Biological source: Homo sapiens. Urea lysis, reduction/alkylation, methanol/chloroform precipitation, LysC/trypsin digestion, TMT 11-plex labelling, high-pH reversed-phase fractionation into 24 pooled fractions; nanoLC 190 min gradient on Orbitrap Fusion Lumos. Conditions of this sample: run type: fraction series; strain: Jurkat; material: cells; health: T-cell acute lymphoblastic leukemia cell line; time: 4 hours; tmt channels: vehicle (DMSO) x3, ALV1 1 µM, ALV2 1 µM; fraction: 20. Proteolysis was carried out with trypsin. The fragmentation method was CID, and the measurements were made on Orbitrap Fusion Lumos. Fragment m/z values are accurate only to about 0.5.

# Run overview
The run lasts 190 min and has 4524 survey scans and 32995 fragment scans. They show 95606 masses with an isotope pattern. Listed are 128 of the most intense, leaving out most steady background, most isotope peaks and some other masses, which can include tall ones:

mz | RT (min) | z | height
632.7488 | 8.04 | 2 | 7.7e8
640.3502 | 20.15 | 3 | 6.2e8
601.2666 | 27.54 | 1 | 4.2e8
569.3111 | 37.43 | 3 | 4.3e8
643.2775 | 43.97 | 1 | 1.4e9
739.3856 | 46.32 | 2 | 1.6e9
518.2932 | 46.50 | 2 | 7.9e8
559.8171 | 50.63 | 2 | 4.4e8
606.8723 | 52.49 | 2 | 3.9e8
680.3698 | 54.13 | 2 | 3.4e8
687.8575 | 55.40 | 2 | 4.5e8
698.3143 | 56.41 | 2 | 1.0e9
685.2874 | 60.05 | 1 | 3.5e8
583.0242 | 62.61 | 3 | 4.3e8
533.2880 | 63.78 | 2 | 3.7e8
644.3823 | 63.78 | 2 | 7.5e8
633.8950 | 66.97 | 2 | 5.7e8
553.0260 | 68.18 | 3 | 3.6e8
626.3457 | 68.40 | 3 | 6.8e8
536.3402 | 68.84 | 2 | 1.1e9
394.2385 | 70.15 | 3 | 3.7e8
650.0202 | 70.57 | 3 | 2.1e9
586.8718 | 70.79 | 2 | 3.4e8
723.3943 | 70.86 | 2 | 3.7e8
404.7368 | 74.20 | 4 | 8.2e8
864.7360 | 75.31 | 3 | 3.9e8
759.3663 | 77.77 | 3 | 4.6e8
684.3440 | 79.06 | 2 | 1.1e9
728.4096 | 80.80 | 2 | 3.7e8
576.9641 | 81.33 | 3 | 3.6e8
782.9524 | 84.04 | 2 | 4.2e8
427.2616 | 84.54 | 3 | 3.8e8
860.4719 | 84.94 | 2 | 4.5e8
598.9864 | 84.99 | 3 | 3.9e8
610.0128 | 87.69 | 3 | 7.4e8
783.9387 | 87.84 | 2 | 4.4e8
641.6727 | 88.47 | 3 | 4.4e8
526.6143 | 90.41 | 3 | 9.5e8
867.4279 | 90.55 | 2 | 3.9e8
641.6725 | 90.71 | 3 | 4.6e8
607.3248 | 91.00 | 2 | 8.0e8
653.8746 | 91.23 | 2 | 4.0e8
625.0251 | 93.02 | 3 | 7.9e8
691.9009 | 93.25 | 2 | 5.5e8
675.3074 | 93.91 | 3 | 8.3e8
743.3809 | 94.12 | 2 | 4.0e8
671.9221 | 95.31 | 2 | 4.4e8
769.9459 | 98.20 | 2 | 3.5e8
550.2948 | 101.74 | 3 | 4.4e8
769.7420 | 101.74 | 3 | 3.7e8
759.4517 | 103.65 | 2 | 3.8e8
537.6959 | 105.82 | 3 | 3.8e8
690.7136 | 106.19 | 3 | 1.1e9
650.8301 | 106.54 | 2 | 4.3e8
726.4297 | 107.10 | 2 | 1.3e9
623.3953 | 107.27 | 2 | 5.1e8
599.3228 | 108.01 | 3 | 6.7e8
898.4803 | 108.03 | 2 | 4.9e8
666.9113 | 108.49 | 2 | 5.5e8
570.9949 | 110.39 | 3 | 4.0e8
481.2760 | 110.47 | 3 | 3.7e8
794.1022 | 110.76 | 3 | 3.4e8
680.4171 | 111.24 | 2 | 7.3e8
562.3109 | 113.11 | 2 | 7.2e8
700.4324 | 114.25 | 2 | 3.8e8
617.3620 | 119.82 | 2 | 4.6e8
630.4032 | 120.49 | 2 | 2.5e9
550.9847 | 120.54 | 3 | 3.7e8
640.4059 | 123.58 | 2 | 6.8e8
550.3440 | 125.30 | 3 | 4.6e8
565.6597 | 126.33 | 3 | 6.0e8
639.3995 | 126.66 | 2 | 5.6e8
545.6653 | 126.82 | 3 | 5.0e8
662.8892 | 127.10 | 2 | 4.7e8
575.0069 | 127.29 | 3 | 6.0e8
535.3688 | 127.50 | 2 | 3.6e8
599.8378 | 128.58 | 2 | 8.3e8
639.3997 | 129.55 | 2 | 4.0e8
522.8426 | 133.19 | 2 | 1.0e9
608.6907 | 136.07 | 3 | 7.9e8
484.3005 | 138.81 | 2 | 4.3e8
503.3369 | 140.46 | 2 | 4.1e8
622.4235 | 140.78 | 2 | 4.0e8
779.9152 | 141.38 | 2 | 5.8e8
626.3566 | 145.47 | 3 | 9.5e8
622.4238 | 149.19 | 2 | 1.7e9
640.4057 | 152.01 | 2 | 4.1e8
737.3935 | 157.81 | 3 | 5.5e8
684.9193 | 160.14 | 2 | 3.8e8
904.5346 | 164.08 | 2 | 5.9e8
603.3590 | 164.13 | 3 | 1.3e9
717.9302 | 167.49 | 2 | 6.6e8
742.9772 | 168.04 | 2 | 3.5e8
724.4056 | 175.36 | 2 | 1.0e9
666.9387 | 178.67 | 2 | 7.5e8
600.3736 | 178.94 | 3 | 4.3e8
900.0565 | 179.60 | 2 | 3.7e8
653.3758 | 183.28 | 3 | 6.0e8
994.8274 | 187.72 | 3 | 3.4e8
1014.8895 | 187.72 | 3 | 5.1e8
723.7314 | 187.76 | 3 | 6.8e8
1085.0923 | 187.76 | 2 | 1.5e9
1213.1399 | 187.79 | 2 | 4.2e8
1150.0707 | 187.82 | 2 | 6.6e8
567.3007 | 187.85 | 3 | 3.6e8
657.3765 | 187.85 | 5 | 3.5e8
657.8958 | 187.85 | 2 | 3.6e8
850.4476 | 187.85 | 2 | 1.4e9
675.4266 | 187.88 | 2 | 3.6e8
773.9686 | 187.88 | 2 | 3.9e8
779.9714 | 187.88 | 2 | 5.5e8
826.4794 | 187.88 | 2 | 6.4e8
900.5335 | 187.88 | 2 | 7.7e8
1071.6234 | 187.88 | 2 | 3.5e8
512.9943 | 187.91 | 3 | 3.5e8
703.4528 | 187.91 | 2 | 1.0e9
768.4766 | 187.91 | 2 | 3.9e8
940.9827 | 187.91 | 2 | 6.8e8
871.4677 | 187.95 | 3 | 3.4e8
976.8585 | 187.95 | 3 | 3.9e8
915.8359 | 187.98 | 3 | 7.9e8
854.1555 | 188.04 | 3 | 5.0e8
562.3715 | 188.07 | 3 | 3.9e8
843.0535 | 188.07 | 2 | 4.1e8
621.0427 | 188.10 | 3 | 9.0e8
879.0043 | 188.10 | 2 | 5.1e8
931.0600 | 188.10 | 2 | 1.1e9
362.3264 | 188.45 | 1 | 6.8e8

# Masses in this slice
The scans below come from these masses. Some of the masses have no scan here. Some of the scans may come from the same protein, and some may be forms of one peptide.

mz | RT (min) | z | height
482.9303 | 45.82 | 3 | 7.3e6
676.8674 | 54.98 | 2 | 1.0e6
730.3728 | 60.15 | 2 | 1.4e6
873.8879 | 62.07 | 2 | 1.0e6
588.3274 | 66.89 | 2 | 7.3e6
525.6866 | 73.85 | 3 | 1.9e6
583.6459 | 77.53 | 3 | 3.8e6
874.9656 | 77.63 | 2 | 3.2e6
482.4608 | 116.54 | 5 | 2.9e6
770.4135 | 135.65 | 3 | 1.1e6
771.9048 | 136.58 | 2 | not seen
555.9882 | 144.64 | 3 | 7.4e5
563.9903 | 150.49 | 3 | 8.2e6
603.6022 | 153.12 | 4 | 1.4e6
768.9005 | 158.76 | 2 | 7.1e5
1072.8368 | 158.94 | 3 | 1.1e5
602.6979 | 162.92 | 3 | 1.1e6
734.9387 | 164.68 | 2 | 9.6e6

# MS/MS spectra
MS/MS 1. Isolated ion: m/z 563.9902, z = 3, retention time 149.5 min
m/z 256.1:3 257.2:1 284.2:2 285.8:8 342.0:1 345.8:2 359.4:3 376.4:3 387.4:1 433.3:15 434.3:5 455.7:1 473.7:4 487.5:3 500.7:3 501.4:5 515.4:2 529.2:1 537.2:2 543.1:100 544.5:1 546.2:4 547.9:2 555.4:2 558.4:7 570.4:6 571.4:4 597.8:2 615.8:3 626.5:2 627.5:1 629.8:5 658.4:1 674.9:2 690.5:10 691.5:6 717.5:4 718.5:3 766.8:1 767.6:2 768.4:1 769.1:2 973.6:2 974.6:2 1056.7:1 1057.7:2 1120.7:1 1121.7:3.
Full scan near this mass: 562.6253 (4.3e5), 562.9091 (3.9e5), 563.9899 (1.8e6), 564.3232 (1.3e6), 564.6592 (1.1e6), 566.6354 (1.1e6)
Candidate: (tmt)-LSLM(ox)PWFHGK(tmt)
Estimated probability: 99%
Source protein: Tyrosine-protein kinase CSK (CSK, P41240) (or a close relative)
Assigned peaks: 433.3 [y(2)], 690.5 [b(4)], 285.8 [y(3)²⁺], 691.5 [b(4) isotope], 570.4 [y(3)], 434.3 [y(2) isotope], 717.5 [y(4)], 376.4 [y(1)], 487.5 [b(6)²⁺], 500.7 [y(6)²⁺], 973.6 [b(6)]

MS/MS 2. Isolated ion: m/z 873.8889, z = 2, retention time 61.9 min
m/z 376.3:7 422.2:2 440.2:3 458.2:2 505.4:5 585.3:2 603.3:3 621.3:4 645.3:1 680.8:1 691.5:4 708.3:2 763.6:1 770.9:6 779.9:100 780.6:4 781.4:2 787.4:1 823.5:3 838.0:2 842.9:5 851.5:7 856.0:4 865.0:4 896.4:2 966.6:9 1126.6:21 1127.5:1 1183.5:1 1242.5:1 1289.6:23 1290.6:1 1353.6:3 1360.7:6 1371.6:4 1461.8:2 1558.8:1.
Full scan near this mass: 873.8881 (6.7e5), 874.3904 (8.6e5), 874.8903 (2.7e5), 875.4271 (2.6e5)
Candidate: TSPTAYC(cam)DC(cam)WEK(tmt)
Estimated probability: 99%
Source protein: E3 ubiquitin-protein ligase UBR5 (UBR5, O95071)
Assigned peaks: 779.9 [y(10)²⁺], 1289.6 [y(7)], 1126.6 [y(6)], 966.6 [y(5)], 851.5 [y(4)], 376.3 [y(1)], 770.9 [y(10)-H2O²⁺], 1360.7 [y(8)], 505.4 [y(2)], 1371.6 [b(11)], 865.0 [precursor-H2O²⁺], 691.5 [y(3)], 621.3 [b(6)], 603.3 [b(6)-H2O], 1353.6 [b(11)-H2O], 823.5 [y(11)²⁺], 440.2 [b(5)-H2O], 781.4 [b(7)], 896.4 [b(8)], 1242.5 [b(10)], 1127.5 [y(6) isotope], 1290.6 [y(7) isotope]

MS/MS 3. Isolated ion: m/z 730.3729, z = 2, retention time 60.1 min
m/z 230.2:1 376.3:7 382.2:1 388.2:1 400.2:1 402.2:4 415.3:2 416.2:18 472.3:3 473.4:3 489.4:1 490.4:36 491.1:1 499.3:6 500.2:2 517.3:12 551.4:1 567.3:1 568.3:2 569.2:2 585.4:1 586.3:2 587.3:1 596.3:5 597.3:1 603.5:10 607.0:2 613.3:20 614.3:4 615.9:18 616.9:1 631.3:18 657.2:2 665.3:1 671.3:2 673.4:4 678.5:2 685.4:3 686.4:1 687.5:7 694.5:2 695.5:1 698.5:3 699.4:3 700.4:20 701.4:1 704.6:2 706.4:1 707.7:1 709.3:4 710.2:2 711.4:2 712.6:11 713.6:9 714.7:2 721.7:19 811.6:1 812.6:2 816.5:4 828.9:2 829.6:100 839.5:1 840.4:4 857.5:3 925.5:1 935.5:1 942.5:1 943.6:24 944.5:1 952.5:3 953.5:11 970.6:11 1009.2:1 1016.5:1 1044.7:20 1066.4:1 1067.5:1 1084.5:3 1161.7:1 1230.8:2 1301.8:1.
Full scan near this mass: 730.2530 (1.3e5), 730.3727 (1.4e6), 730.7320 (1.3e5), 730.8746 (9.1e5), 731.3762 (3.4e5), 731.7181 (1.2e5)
Candidate: NDWTNPEINK(tmt)
Estimated probability: 99%
Source protein: ER membrane protein complex subunit 8 (EMC8, O43402)
Assigned peaks: 829.6 [y(5)], 490.4 [y(2)], 943.6 [y(6)], 1044.7 [y(7)], 613.3 [b(5)-H2O], 700.4 [a(6)], 721.7 [precursor-H2O²⁺], 416.2 [b(3)], 615.9 [y(8)²⁺], 631.3 [b(5)], 517.3 [b(4)], 970.6 [b(8)], 953.5 [b(8)-NH3], 603.5 [y(3)], 376.3 [y(1)], 499.3 [b(4)-H2O], 673.4 [y(9)²⁺], 840.4 [b(7)-NH3], 1084.5 [b(9)], 857.5 [b(7)], 952.5 [b(8)-H2O], 415.3 [y(5)²⁺], 812.6 [y(5)-NH3], 944.5 [y(6) isotope]

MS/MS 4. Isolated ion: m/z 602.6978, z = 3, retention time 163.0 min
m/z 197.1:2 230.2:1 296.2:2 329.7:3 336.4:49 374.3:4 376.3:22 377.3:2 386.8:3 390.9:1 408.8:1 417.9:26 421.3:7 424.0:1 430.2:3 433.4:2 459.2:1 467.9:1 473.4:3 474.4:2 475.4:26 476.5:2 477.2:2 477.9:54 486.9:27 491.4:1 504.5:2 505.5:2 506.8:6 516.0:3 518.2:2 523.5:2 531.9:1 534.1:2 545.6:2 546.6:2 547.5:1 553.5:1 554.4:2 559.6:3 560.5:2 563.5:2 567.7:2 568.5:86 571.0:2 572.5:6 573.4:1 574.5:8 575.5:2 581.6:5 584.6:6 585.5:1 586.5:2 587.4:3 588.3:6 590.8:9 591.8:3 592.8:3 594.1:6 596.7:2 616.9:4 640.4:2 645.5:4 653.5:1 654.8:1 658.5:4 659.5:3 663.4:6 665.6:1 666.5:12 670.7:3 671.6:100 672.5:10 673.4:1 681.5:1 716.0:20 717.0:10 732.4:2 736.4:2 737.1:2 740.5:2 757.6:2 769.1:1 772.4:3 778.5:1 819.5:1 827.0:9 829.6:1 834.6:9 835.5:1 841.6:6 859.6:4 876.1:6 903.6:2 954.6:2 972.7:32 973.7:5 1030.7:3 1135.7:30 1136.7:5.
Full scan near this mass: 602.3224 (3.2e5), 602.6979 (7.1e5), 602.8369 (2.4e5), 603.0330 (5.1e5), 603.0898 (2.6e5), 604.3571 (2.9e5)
Candidate: (tmt)-DITNVSLYPVVK(tmt)
Estimated probability: 99%
Source protein: Shugoshin 1 (SGO1, Q5FBB7)
Assigned peaks: 671.6 [y(4)], 568.5 [b(8)²⁺], 477.9 [b(7)-H2O²⁺], 336.4 [y(4)²⁺], 972.7 [b(7)], 1135.7 [b(8)], 486.9 [b(7)²⁺], 475.4 [y(2)], 417.9 [y(5)²⁺], 376.3 [y(1)], 716.0 [b(11)²⁺], 672.5 [y(4) isotope], 834.6 [y(5)], 574.5 [y(3)], 421.3 [b(6)-H2O²⁺], 841.6 [b(6)-H2O], 1136.7 [b(8) isotope], 973.7 [b(7) isotope], 616.9 [b(9)²⁺], 859.6 [b(6)], 645.5 [a(4)], 772.4 [b(5)], 575.5 [y(3) isotope], 377.3 [y(1) isotope], 476.5 [y(2) isotope], 835.5 [y(5) isotope]

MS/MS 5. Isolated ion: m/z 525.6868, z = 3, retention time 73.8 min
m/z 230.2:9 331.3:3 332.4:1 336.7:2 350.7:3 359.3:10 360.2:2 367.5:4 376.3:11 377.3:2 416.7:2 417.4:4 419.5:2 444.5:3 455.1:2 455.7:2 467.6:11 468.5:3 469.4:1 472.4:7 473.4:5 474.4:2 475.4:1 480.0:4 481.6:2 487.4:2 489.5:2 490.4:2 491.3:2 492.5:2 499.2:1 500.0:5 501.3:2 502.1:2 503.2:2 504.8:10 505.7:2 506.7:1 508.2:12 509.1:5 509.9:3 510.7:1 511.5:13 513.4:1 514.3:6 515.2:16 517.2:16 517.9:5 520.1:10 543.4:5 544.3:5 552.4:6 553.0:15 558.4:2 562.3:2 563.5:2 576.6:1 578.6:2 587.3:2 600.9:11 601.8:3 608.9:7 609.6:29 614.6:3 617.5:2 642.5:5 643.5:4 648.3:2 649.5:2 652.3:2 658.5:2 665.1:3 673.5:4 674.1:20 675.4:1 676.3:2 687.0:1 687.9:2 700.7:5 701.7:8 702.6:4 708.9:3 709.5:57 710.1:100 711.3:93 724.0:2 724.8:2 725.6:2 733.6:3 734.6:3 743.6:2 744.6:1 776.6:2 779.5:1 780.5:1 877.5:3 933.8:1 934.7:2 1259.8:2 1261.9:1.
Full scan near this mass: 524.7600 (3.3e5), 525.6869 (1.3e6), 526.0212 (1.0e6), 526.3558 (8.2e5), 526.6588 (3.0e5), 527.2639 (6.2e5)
Candidate: (tmt)-EIAVTVK(tmt)K(tmt)
Estimated probability: 99%
Source protein: T-complex protein 1 subunit eta (CCT7, Q99832)
Assigned peaks: 515.2 [a(3)], 517.2 [y(5)²⁺], 508.2 [y(5)-H2O²⁺], 376.3 [y(1)], 467.6 [y(4)²⁺], 359.3 [b(1)], 520.1 [precursor-H2O³⁺], 608.9 [y(7)²⁺], 472.4 [b(2)], 552.4 [y(6)²⁺], 642.5 [b(4)], 543.4 [b(3)], 367.5 [y(2)²⁺], 331.3 [a(1)], 733.6 [y(2)], 444.5 [a(2)], 360.2 [b(1) isotope], 377.3 [y(1) isotope]

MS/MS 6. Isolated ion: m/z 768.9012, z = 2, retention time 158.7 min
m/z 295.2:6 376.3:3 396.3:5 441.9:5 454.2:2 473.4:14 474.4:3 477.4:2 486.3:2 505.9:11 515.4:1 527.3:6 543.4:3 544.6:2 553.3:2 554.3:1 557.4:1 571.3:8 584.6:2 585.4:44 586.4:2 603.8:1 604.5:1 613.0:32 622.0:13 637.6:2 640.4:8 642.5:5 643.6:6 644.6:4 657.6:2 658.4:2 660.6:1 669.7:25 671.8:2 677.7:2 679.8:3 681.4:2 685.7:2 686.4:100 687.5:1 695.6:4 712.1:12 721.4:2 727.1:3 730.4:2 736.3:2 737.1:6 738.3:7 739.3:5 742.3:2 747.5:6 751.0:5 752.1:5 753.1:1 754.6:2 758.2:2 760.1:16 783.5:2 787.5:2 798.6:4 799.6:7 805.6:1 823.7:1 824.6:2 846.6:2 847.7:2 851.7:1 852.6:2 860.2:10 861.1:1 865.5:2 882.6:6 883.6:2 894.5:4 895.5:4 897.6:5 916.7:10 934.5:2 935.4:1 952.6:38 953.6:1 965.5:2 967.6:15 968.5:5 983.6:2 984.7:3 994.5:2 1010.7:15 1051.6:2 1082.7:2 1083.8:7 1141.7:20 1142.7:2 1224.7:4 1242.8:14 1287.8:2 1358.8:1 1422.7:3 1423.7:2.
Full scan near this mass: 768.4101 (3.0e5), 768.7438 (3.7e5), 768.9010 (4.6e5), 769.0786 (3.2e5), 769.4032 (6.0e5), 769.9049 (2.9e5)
Candidate: (tmt)-QQVPTNLMTFE
Estimated probability: 99%
Source protein: Ras-specific guanine nucleotide-releasing factor RalGPS2 (RALGPS2, Q86X27)
Assigned peaks: 585.4 [b(3)], 952.6 [y(8)], 1141.7 [b(8)], 760.1 [precursor-H2O²⁺], 1010.7 [b(7)], 1242.8 [b(9)], 640.4 [y(5)], 527.3 [y(4)], 295.2 [y(2)], 396.3 [y(3)], 897.6 [b(6)], 1224.7 [b(9)-H2O], 486.3 [b(2)], 586.4 [b(3) isotope], 1142.7 [b(8) isotope], 953.6 [y(8) isotope]

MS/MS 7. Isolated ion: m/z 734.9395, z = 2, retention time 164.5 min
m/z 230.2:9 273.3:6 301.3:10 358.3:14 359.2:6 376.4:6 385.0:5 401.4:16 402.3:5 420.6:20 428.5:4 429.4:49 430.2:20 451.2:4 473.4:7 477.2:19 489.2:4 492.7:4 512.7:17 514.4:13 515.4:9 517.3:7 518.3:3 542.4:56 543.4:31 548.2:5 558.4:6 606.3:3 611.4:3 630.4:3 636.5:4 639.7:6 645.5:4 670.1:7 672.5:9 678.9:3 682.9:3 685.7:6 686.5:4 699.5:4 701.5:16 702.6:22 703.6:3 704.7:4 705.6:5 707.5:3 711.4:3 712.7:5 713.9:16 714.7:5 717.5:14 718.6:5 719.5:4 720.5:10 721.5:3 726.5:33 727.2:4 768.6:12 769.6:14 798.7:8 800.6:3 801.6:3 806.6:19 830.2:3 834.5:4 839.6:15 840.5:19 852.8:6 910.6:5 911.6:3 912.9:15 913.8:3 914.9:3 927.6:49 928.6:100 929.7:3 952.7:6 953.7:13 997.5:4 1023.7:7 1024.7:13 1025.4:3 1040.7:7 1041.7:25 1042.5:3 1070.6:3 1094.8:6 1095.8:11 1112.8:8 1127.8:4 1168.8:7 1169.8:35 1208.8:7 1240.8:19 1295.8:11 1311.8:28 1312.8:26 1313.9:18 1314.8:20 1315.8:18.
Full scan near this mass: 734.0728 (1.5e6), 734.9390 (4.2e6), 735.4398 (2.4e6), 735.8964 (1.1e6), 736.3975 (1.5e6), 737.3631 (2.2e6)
Candidate: (tmt)-AGALPEAIAALSR
Estimated probability: 99%
Source protein: Tubulin epsilon and delta complex protein 1 (TEDC1, Q86SX3)
Assigned peaks: 542.4 [b(4)], 429.4 [b(3)], 927.6 [y(9)], 401.4 [a(3)], 701.5 [y(7)], 839.6 [b(7)], 358.3 [b(2)], 514.4 [a(4)], 768.6 [b(6)], 301.3 [b(1)], 1040.7 [y(10)], 1168.8 [y(12)], 517.3 [y(5)], 952.7 [b(8)], 273.3 [a(1)], 910.6 [y(9)-NH3], 630.4 [y(6)], 911.6 [y(9)-NH3 isotope], 518.3 [y(5) isotope]

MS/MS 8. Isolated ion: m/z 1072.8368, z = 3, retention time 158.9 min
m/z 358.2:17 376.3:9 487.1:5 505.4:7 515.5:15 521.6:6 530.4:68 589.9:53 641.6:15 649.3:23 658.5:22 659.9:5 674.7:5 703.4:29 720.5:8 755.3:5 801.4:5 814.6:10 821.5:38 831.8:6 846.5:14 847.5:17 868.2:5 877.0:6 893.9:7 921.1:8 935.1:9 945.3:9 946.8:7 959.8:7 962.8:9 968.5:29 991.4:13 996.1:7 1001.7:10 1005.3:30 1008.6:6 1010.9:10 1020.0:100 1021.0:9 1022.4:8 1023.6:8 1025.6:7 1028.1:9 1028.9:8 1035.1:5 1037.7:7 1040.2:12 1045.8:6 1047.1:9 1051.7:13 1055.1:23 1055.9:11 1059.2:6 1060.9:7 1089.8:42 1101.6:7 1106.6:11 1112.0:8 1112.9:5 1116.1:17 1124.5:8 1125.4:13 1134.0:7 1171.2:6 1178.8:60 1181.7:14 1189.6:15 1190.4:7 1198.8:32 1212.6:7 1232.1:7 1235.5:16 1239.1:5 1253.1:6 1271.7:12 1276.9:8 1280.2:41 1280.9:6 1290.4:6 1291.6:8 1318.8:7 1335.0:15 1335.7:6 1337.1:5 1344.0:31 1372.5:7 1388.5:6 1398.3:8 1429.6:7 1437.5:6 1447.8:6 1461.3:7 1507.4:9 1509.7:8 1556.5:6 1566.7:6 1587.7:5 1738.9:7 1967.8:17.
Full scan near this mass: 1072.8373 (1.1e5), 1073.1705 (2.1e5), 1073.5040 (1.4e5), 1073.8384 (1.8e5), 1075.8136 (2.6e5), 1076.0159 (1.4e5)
Candidate: (tmt)-SVVDM(ox)DLDDTDDGDDNAPLFYQPGK(tmt)
Estimated probability: 99%
Source protein: E3 ubiquitin-protein ligase UBR5 (UBR5, O95071)
Assigned peaks: 1020.0 [b(17)²⁺], 530.4 [y(3)], 1178.8 [y(8)], 589.9 [y(8)²⁺], 1280.2 [b(21)²⁺], 821.5 [y(5)], 1198.8 [b(20)²⁺], 1344.0 [b(22)²⁺], 968.5 [y(6)], 658.5 [y(4)], 1967.8 [b(16)], 358.2 [y(1)-H2O], 1116.1 [b(19)-H2O²⁺], 1235.5 [b(9)], 515.5 [b(3)], 1189.6 [b(20)-H2O²⁺], 1335.0 [b(22)-H2O²⁺], 1125.4 [b(19)²⁺], 991.4 [y(16)²⁺], 1040.2 [y(17)-H2O²⁺], 1106.6 [y(18)²⁺], 1010.9 [b(17)-H2O²⁺], 376.3 [y(1)], 1318.8 [b(10)-H2O], 1738.9 [b(14)], 1566.7 [b(12)]

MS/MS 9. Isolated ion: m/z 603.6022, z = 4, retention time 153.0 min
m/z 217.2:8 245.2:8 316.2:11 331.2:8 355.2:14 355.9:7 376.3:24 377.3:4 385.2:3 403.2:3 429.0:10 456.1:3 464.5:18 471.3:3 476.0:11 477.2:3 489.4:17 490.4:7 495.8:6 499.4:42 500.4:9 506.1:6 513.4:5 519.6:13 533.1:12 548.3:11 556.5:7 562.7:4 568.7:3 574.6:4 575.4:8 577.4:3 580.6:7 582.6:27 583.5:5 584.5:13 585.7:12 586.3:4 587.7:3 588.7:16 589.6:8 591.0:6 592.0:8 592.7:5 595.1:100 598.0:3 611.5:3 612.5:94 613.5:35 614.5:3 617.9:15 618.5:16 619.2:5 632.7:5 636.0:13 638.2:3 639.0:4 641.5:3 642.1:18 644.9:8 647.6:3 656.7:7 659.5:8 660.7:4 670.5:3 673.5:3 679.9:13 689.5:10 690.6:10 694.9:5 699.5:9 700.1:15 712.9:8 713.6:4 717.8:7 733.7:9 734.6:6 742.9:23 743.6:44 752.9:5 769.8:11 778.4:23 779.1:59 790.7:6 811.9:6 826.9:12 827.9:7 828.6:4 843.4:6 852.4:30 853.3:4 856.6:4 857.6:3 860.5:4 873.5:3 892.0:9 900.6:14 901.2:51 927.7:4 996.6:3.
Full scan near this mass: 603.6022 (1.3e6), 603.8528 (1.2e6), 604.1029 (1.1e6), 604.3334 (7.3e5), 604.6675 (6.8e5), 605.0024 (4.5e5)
Candidate: (tmt)-TPAIPFASYGLHHTSLLK(tmt)
Estimated probability: 99%
Source protein: Sphingomyelin phosphodiesterase 4 (SMPD4, Q9NXE4)
Assigned peaks: 612.5 [b(4)], 499.4 [b(3)], 613.5 [b(4) isotope], 852.4 [y(13)²⁺], 376.3 [y(1)], 742.9 [b(12)²⁺ or y(11)²⁺], 778.4 [y(12)²⁺], 464.5 [y(6)²⁺ or b(7)²⁺], 489.4 [y(2)], 617.9 [b(10)²⁺ or y(9)²⁺], 900.6 [y(14)²⁺], 584.5 [y(3)-H2O or a(4)], 519.6 [y(12)³⁺], 533.1 [y(7)²⁺], 690.6 [y(10)-H2O²⁺], 689.5 [y(4)], 699.5 [y(10)²⁺], 500.4 [b(3) isotope], 245.2 [y(2)²⁺], 331.2 [b(1)], 490.4 [y(2) isotope], 790.7 [y(5)], 377.3 [y(1) isotope], 856.6 [b(6)]

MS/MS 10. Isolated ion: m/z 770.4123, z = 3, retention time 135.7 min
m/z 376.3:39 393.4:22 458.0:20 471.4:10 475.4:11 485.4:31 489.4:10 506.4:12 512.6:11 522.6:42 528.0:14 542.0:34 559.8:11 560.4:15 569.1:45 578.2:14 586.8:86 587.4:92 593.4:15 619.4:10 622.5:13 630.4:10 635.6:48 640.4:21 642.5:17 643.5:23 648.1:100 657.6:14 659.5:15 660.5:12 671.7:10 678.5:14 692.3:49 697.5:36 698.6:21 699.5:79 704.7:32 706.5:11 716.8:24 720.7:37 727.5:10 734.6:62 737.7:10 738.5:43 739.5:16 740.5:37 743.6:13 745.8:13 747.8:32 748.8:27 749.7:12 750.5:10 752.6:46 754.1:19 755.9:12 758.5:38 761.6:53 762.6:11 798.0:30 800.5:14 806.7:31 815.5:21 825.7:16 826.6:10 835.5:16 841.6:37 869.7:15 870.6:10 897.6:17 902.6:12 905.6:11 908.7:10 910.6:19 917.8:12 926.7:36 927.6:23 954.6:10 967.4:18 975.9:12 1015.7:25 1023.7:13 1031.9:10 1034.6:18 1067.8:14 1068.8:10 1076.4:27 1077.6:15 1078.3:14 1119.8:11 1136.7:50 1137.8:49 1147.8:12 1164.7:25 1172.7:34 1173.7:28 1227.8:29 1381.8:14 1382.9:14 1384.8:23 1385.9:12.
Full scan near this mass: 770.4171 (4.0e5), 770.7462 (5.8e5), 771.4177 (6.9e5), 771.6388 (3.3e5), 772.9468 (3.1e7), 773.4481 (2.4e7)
Candidate: unidentified

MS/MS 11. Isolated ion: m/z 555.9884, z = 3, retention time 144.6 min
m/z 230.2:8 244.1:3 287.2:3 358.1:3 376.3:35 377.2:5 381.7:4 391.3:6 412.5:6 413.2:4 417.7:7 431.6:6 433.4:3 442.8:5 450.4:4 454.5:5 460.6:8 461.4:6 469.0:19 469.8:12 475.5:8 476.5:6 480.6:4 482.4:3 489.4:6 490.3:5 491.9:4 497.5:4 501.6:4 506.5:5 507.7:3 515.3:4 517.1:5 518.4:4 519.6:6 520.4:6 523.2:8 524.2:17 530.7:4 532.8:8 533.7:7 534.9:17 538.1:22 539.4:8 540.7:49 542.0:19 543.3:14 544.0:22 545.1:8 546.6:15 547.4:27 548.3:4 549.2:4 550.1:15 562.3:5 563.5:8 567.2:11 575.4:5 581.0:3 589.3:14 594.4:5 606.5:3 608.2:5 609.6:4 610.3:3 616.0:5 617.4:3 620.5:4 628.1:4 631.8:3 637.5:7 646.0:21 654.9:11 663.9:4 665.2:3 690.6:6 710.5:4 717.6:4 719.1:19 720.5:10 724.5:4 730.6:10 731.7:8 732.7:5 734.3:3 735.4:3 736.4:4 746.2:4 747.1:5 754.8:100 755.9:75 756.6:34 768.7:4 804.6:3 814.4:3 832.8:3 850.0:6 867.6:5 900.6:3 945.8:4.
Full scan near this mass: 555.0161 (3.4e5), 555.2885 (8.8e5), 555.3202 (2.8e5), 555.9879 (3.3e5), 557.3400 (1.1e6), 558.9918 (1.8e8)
Candidate: unknown

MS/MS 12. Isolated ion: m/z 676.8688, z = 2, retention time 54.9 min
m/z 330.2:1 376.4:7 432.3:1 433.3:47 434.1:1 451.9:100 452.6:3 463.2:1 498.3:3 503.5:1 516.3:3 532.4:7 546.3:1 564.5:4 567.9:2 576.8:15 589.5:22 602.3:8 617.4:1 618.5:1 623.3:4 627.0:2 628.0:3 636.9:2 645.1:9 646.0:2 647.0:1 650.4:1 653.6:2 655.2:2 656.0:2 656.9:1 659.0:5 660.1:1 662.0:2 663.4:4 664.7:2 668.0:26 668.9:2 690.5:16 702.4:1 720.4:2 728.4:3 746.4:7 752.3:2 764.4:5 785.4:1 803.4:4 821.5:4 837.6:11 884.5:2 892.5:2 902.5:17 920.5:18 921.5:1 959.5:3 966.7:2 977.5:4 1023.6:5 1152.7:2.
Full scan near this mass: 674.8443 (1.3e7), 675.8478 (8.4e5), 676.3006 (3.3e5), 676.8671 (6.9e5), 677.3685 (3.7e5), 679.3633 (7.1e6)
Candidate: TVEGEFTGVGK(tmt)
Estimated probability: 99%
Source protein: 28S rRNA (uridine-N(3))-methyltransferase (SPOUT1, Q5T280)
Assigned peaks: 433.3 [y(2)], 668.0 [precursor-H2O²⁺], 589.5 [y(4)], 920.5 [b(9)], 902.5 [b(9)-H2O], 690.5 [y(5)], 576.8 [y(9)²⁺], 837.6 [y(6)], 532.4 [y(3)], 746.4 [b(7)-H2O], 376.4 [y(1)], 1023.6 [y(8)], 764.4 [b(7)], 803.4 [b(8)-H2O], 977.5 [b(10)], 663.4 [b(6)], 821.5 [b(8)], 516.3 [b(5)], 498.3 [b(5)-H2O], 959.5 [b(10)-H2O], 1152.7 [y(9)], 892.5 [a(9)], 921.5 [b(9) isotope]

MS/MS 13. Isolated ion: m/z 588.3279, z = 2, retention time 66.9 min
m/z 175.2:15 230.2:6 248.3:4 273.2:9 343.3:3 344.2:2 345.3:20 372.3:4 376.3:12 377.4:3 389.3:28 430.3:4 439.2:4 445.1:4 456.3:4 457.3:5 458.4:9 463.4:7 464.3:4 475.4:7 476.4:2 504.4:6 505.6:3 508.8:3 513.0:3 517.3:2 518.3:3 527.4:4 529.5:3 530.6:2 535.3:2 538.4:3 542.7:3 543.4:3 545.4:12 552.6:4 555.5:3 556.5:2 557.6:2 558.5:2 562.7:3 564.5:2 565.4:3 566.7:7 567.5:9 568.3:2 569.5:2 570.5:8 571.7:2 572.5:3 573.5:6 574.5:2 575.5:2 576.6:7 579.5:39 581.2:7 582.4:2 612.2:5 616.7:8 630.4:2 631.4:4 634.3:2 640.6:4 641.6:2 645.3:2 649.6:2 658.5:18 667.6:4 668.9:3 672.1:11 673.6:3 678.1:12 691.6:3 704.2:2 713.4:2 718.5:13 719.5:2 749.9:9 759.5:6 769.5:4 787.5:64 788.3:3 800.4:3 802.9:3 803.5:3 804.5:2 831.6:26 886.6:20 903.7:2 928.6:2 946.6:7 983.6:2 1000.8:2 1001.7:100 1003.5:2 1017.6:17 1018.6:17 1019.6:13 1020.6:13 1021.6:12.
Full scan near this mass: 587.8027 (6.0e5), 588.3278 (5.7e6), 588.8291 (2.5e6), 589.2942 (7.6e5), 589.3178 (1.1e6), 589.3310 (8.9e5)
Candidate: (tmt)-DLSLEVDR
Estimated probability: 99%
Source protein: E3 ubiquitin-protein ligase UBR5 (UBR5, O95071)
Assigned peaks: 1001.7 [b(7)], 787.5 [b(5)], 579.5 [precursor-H2O²⁺], 389.3 [y(3)], 831.6 [y(7)], 345.3 [b(1)], 886.6 [b(6)], 658.5 [b(4)], 175.2 [y(1)], 718.5 [y(6)], 545.4 [b(3)], 458.4 [b(2)], 273.2 [y(2)-NH3], 759.5 [a(5)], 631.4 [y(5)], 430.3 [a(2)], 372.3 [y(3)-NH3], 769.5 [b(5)-H2O], 527.4 [b(3)-H2O], 518.3 [y(4)], 788.3 [b(5) isotope], 719.5 [y(6) isotope], 983.6 [b(7)-H2O]

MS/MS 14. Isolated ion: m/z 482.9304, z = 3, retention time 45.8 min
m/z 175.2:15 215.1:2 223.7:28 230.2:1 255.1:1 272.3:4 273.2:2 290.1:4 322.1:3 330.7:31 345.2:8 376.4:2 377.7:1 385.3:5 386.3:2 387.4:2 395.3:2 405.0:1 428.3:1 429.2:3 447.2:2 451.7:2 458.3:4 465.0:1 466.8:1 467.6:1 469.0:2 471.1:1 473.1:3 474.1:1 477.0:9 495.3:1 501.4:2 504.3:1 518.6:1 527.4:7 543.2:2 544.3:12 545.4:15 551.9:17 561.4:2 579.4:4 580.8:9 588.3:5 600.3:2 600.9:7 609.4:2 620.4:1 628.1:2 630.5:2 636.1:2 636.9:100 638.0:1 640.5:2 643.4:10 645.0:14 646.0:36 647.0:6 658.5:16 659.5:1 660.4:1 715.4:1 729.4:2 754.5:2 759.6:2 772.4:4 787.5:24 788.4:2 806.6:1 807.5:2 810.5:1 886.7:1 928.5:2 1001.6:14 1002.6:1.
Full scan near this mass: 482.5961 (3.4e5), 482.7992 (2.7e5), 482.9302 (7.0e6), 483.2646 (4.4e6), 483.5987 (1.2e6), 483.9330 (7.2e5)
Relative to scan 13, the neutral mass is about 271.13 Da heavier. The peaks in common include scan 13's b(1), b(2), b(3), b(4), b(5), b(7) and y(1).
Candidate: (tmt)-DLSLEVDRDR
Estimated probability: 99%
Source protein: E3 ubiquitin-protein ligase UBR5 (UBR5, O95071)
Assigned peaks: 636.9 [b(9)²⁺], 330.7 [y(5)²⁺], 223.7 [y(3)²⁺], 787.5 [b(5)], 551.9 [y(9)²⁺], 658.5 [b(4)], 545.4 [b(3)], 175.2 [y(1)], 1001.6 [b(7)], 544.3 [y(4)-NH3], 643.4 [y(5)-NH3], 477.0 [precursor-H2O³⁺], 345.2 [b(1)], 527.4 [b(3)-H2O], 385.3 [b(5)-H2O²⁺], 458.3 [b(2)], 290.1 [y(2)], 772.4 [y(6)-NH3], 579.4 [b(8)²⁺], 429.2 [y(3)-NH3], 640.5 [b(4)-H2O], 788.4 [b(5) isotope], 1002.6 [b(7) isotope], 659.5 [b(4) isotope]

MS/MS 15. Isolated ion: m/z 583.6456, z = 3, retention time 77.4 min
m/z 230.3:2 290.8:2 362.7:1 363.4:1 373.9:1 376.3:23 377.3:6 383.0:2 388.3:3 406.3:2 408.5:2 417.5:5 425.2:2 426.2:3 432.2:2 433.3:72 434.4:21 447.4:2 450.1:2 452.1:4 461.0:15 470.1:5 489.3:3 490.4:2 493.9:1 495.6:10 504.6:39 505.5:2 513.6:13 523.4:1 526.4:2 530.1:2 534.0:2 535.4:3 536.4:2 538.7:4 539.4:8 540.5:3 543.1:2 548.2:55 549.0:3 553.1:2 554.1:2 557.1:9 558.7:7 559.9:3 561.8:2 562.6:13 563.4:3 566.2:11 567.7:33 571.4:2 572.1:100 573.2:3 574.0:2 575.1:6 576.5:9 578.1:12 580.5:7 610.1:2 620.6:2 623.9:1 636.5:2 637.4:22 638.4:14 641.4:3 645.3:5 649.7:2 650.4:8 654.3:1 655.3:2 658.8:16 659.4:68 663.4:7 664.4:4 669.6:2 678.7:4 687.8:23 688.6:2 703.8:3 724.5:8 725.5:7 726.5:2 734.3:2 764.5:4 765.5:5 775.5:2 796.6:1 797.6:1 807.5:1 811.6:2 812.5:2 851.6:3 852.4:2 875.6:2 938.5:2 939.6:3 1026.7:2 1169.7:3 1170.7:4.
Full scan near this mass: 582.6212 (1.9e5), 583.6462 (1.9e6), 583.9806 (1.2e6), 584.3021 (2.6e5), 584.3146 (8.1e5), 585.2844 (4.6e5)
Candidate: (tmt)-SAFGATSSSSGFGK(tmt)
Estimated probability: 99%
Source protein: ATP-dependent RNA helicase DDX42 (DDX42, Q86XP3)
Assigned peaks: 433.3 [y(2)], 548.2 [b(10)-H2O²⁺], 504.6 [b(9)-H2O²⁺], 687.8 [b(13)²⁺], 376.3 [y(1)], 637.4 [y(4)], 434.4 [y(2) isotope], 658.8 [b(12)²⁺], 461.0 [b(8)-H2O²⁺], 513.6 [b(9)²⁺], 578.1 [precursor-H2O³⁺], 576.5 [b(11)-H2O²⁺], 557.1 [b(10)²⁺], 724.5 [y(5)], 663.4 [b(5)], 580.5 [y(3)], 377.3 [y(1) isotope], 764.5 [b(6)], 664.4 [b(5) isotope], 388.3 [b(2)], 535.4 [b(3)], 851.6 [b(7)], 1169.7 [b(11)], 406.3 [y(6)²⁺], 811.6 [y(6)], 938.5 [b(8)]

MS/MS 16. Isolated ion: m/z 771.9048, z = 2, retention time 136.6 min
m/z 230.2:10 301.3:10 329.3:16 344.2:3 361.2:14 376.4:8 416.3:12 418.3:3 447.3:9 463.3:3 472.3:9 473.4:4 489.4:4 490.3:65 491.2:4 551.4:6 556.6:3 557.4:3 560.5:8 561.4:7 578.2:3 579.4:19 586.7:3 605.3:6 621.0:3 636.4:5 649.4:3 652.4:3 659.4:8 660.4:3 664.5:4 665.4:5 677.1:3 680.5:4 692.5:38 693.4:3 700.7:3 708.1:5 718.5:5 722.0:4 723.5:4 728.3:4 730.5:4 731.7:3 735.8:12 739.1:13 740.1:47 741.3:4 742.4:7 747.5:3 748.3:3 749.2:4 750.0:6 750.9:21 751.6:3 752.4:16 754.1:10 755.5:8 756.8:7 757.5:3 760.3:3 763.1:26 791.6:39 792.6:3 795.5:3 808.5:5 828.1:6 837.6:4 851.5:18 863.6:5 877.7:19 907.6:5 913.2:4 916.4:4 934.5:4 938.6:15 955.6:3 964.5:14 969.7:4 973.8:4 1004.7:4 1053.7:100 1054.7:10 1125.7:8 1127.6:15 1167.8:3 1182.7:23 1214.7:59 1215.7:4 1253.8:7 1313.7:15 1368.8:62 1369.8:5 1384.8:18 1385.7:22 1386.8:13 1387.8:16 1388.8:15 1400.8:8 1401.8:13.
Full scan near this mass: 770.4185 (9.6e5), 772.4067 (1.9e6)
Candidate: (tmt)-VSYLVFDEADR
Estimated probability: 99%
Source protein: ATP-dependent RNA helicase DDX42 (DDX42, Q86XP3)
Assigned peaks: 1053.7 [b(7)], 490.3 [y(4)], 1368.8 [b(10)], 1214.7 [y(10)], 791.6 [b(5)], 692.5 [b(4)], 763.1 [precursor-H2O²⁺], 1182.7 [b(8)], 579.4 [b(3)], 851.5 [y(7)], 752.4 [y(6)], 329.3 [b(1)], 1127.6 [y(9)], 938.6 [b(6)], 964.5 [y(8)], 361.2 [y(3)], 416.3 [b(2)], 301.3 [a(1)], 1054.7 [b(7) isotope], 472.3 [y(4)-H2O], 1253.8 [b(9)], 551.4 [a(3)], 605.3 [y(5)], 1369.8 [b(10) isotope], 664.5 [a(4)], 491.2 [y(4) isotope], 473.4 [y(4)-H2O isotope], 1215.7 [y(10) isotope], 344.2 [y(3)-NH3], 693.4 [b(4) isotope], 792.6 [b(5) isotope]

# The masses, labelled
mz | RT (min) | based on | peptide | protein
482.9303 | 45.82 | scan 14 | (tmt)-DLSLEVDRDR | UBR5
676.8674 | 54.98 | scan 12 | TVEGEFTGVGK(tmt) | SPOUT1
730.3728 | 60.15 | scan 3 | NDWTNPEINK(tmt) | EMC8
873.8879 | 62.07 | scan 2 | TSPTAYC(cam)DC(cam)WEK(tmt) | UBR5
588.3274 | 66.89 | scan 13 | (tmt)-DLSLEVDR | UBR5
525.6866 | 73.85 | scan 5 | (tmt)-EIAVTVK(tmt)K(tmt) | CCT7
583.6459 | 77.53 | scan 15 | (tmt)-SAFGATSSSSGFGK(tmt) | DDX42
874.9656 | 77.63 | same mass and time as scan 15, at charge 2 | (tmt)-SAFGATSSSSGFGK(tmt) | DDX42
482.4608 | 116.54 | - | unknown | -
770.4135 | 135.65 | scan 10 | unknown | -
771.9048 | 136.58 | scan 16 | (tmt)-VSYLVFDEADR | DDX42
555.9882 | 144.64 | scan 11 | unknown | -
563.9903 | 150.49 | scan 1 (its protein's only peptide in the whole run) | (tmt)-LSLM(ox)PWFHGK(tmt) | CSK (or a close relative) (rests on one peptide)
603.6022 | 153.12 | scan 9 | (tmt)-TPAIPFASYGLHHTSLLK(tmt) | SMPD4
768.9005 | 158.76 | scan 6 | (tmt)-QQVPTNLMTFE | RALGPS2
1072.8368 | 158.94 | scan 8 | (tmt)-SVVDM(ox)DLDDTDDGDDNAPLFYQPGK(tmt) | UBR5
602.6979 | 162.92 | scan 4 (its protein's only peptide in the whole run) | (tmt)-DITNVSLYPVVK(tmt) | SGO1 (rests on one peptide)
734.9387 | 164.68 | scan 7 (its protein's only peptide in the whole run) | (tmt)-AGALPEAIAALSR | TEDC1 (rests on one peptide)

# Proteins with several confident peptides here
- Scans 2, 8, 13 and 14: 4 peptides of E3 ubiquitin-protein ligase UBR5 (UBR5, O95071). These scans cover residues 1226-1237, 2239-2248 and 2486-2510 of its 2799 residues.
- Scans 15 and 16: 2 peptides of ATP-dependent RNA helicase DDX42 (DDX42, Q86XP3). These scans cover residues 37-50 and 401-411 of its 938 residues.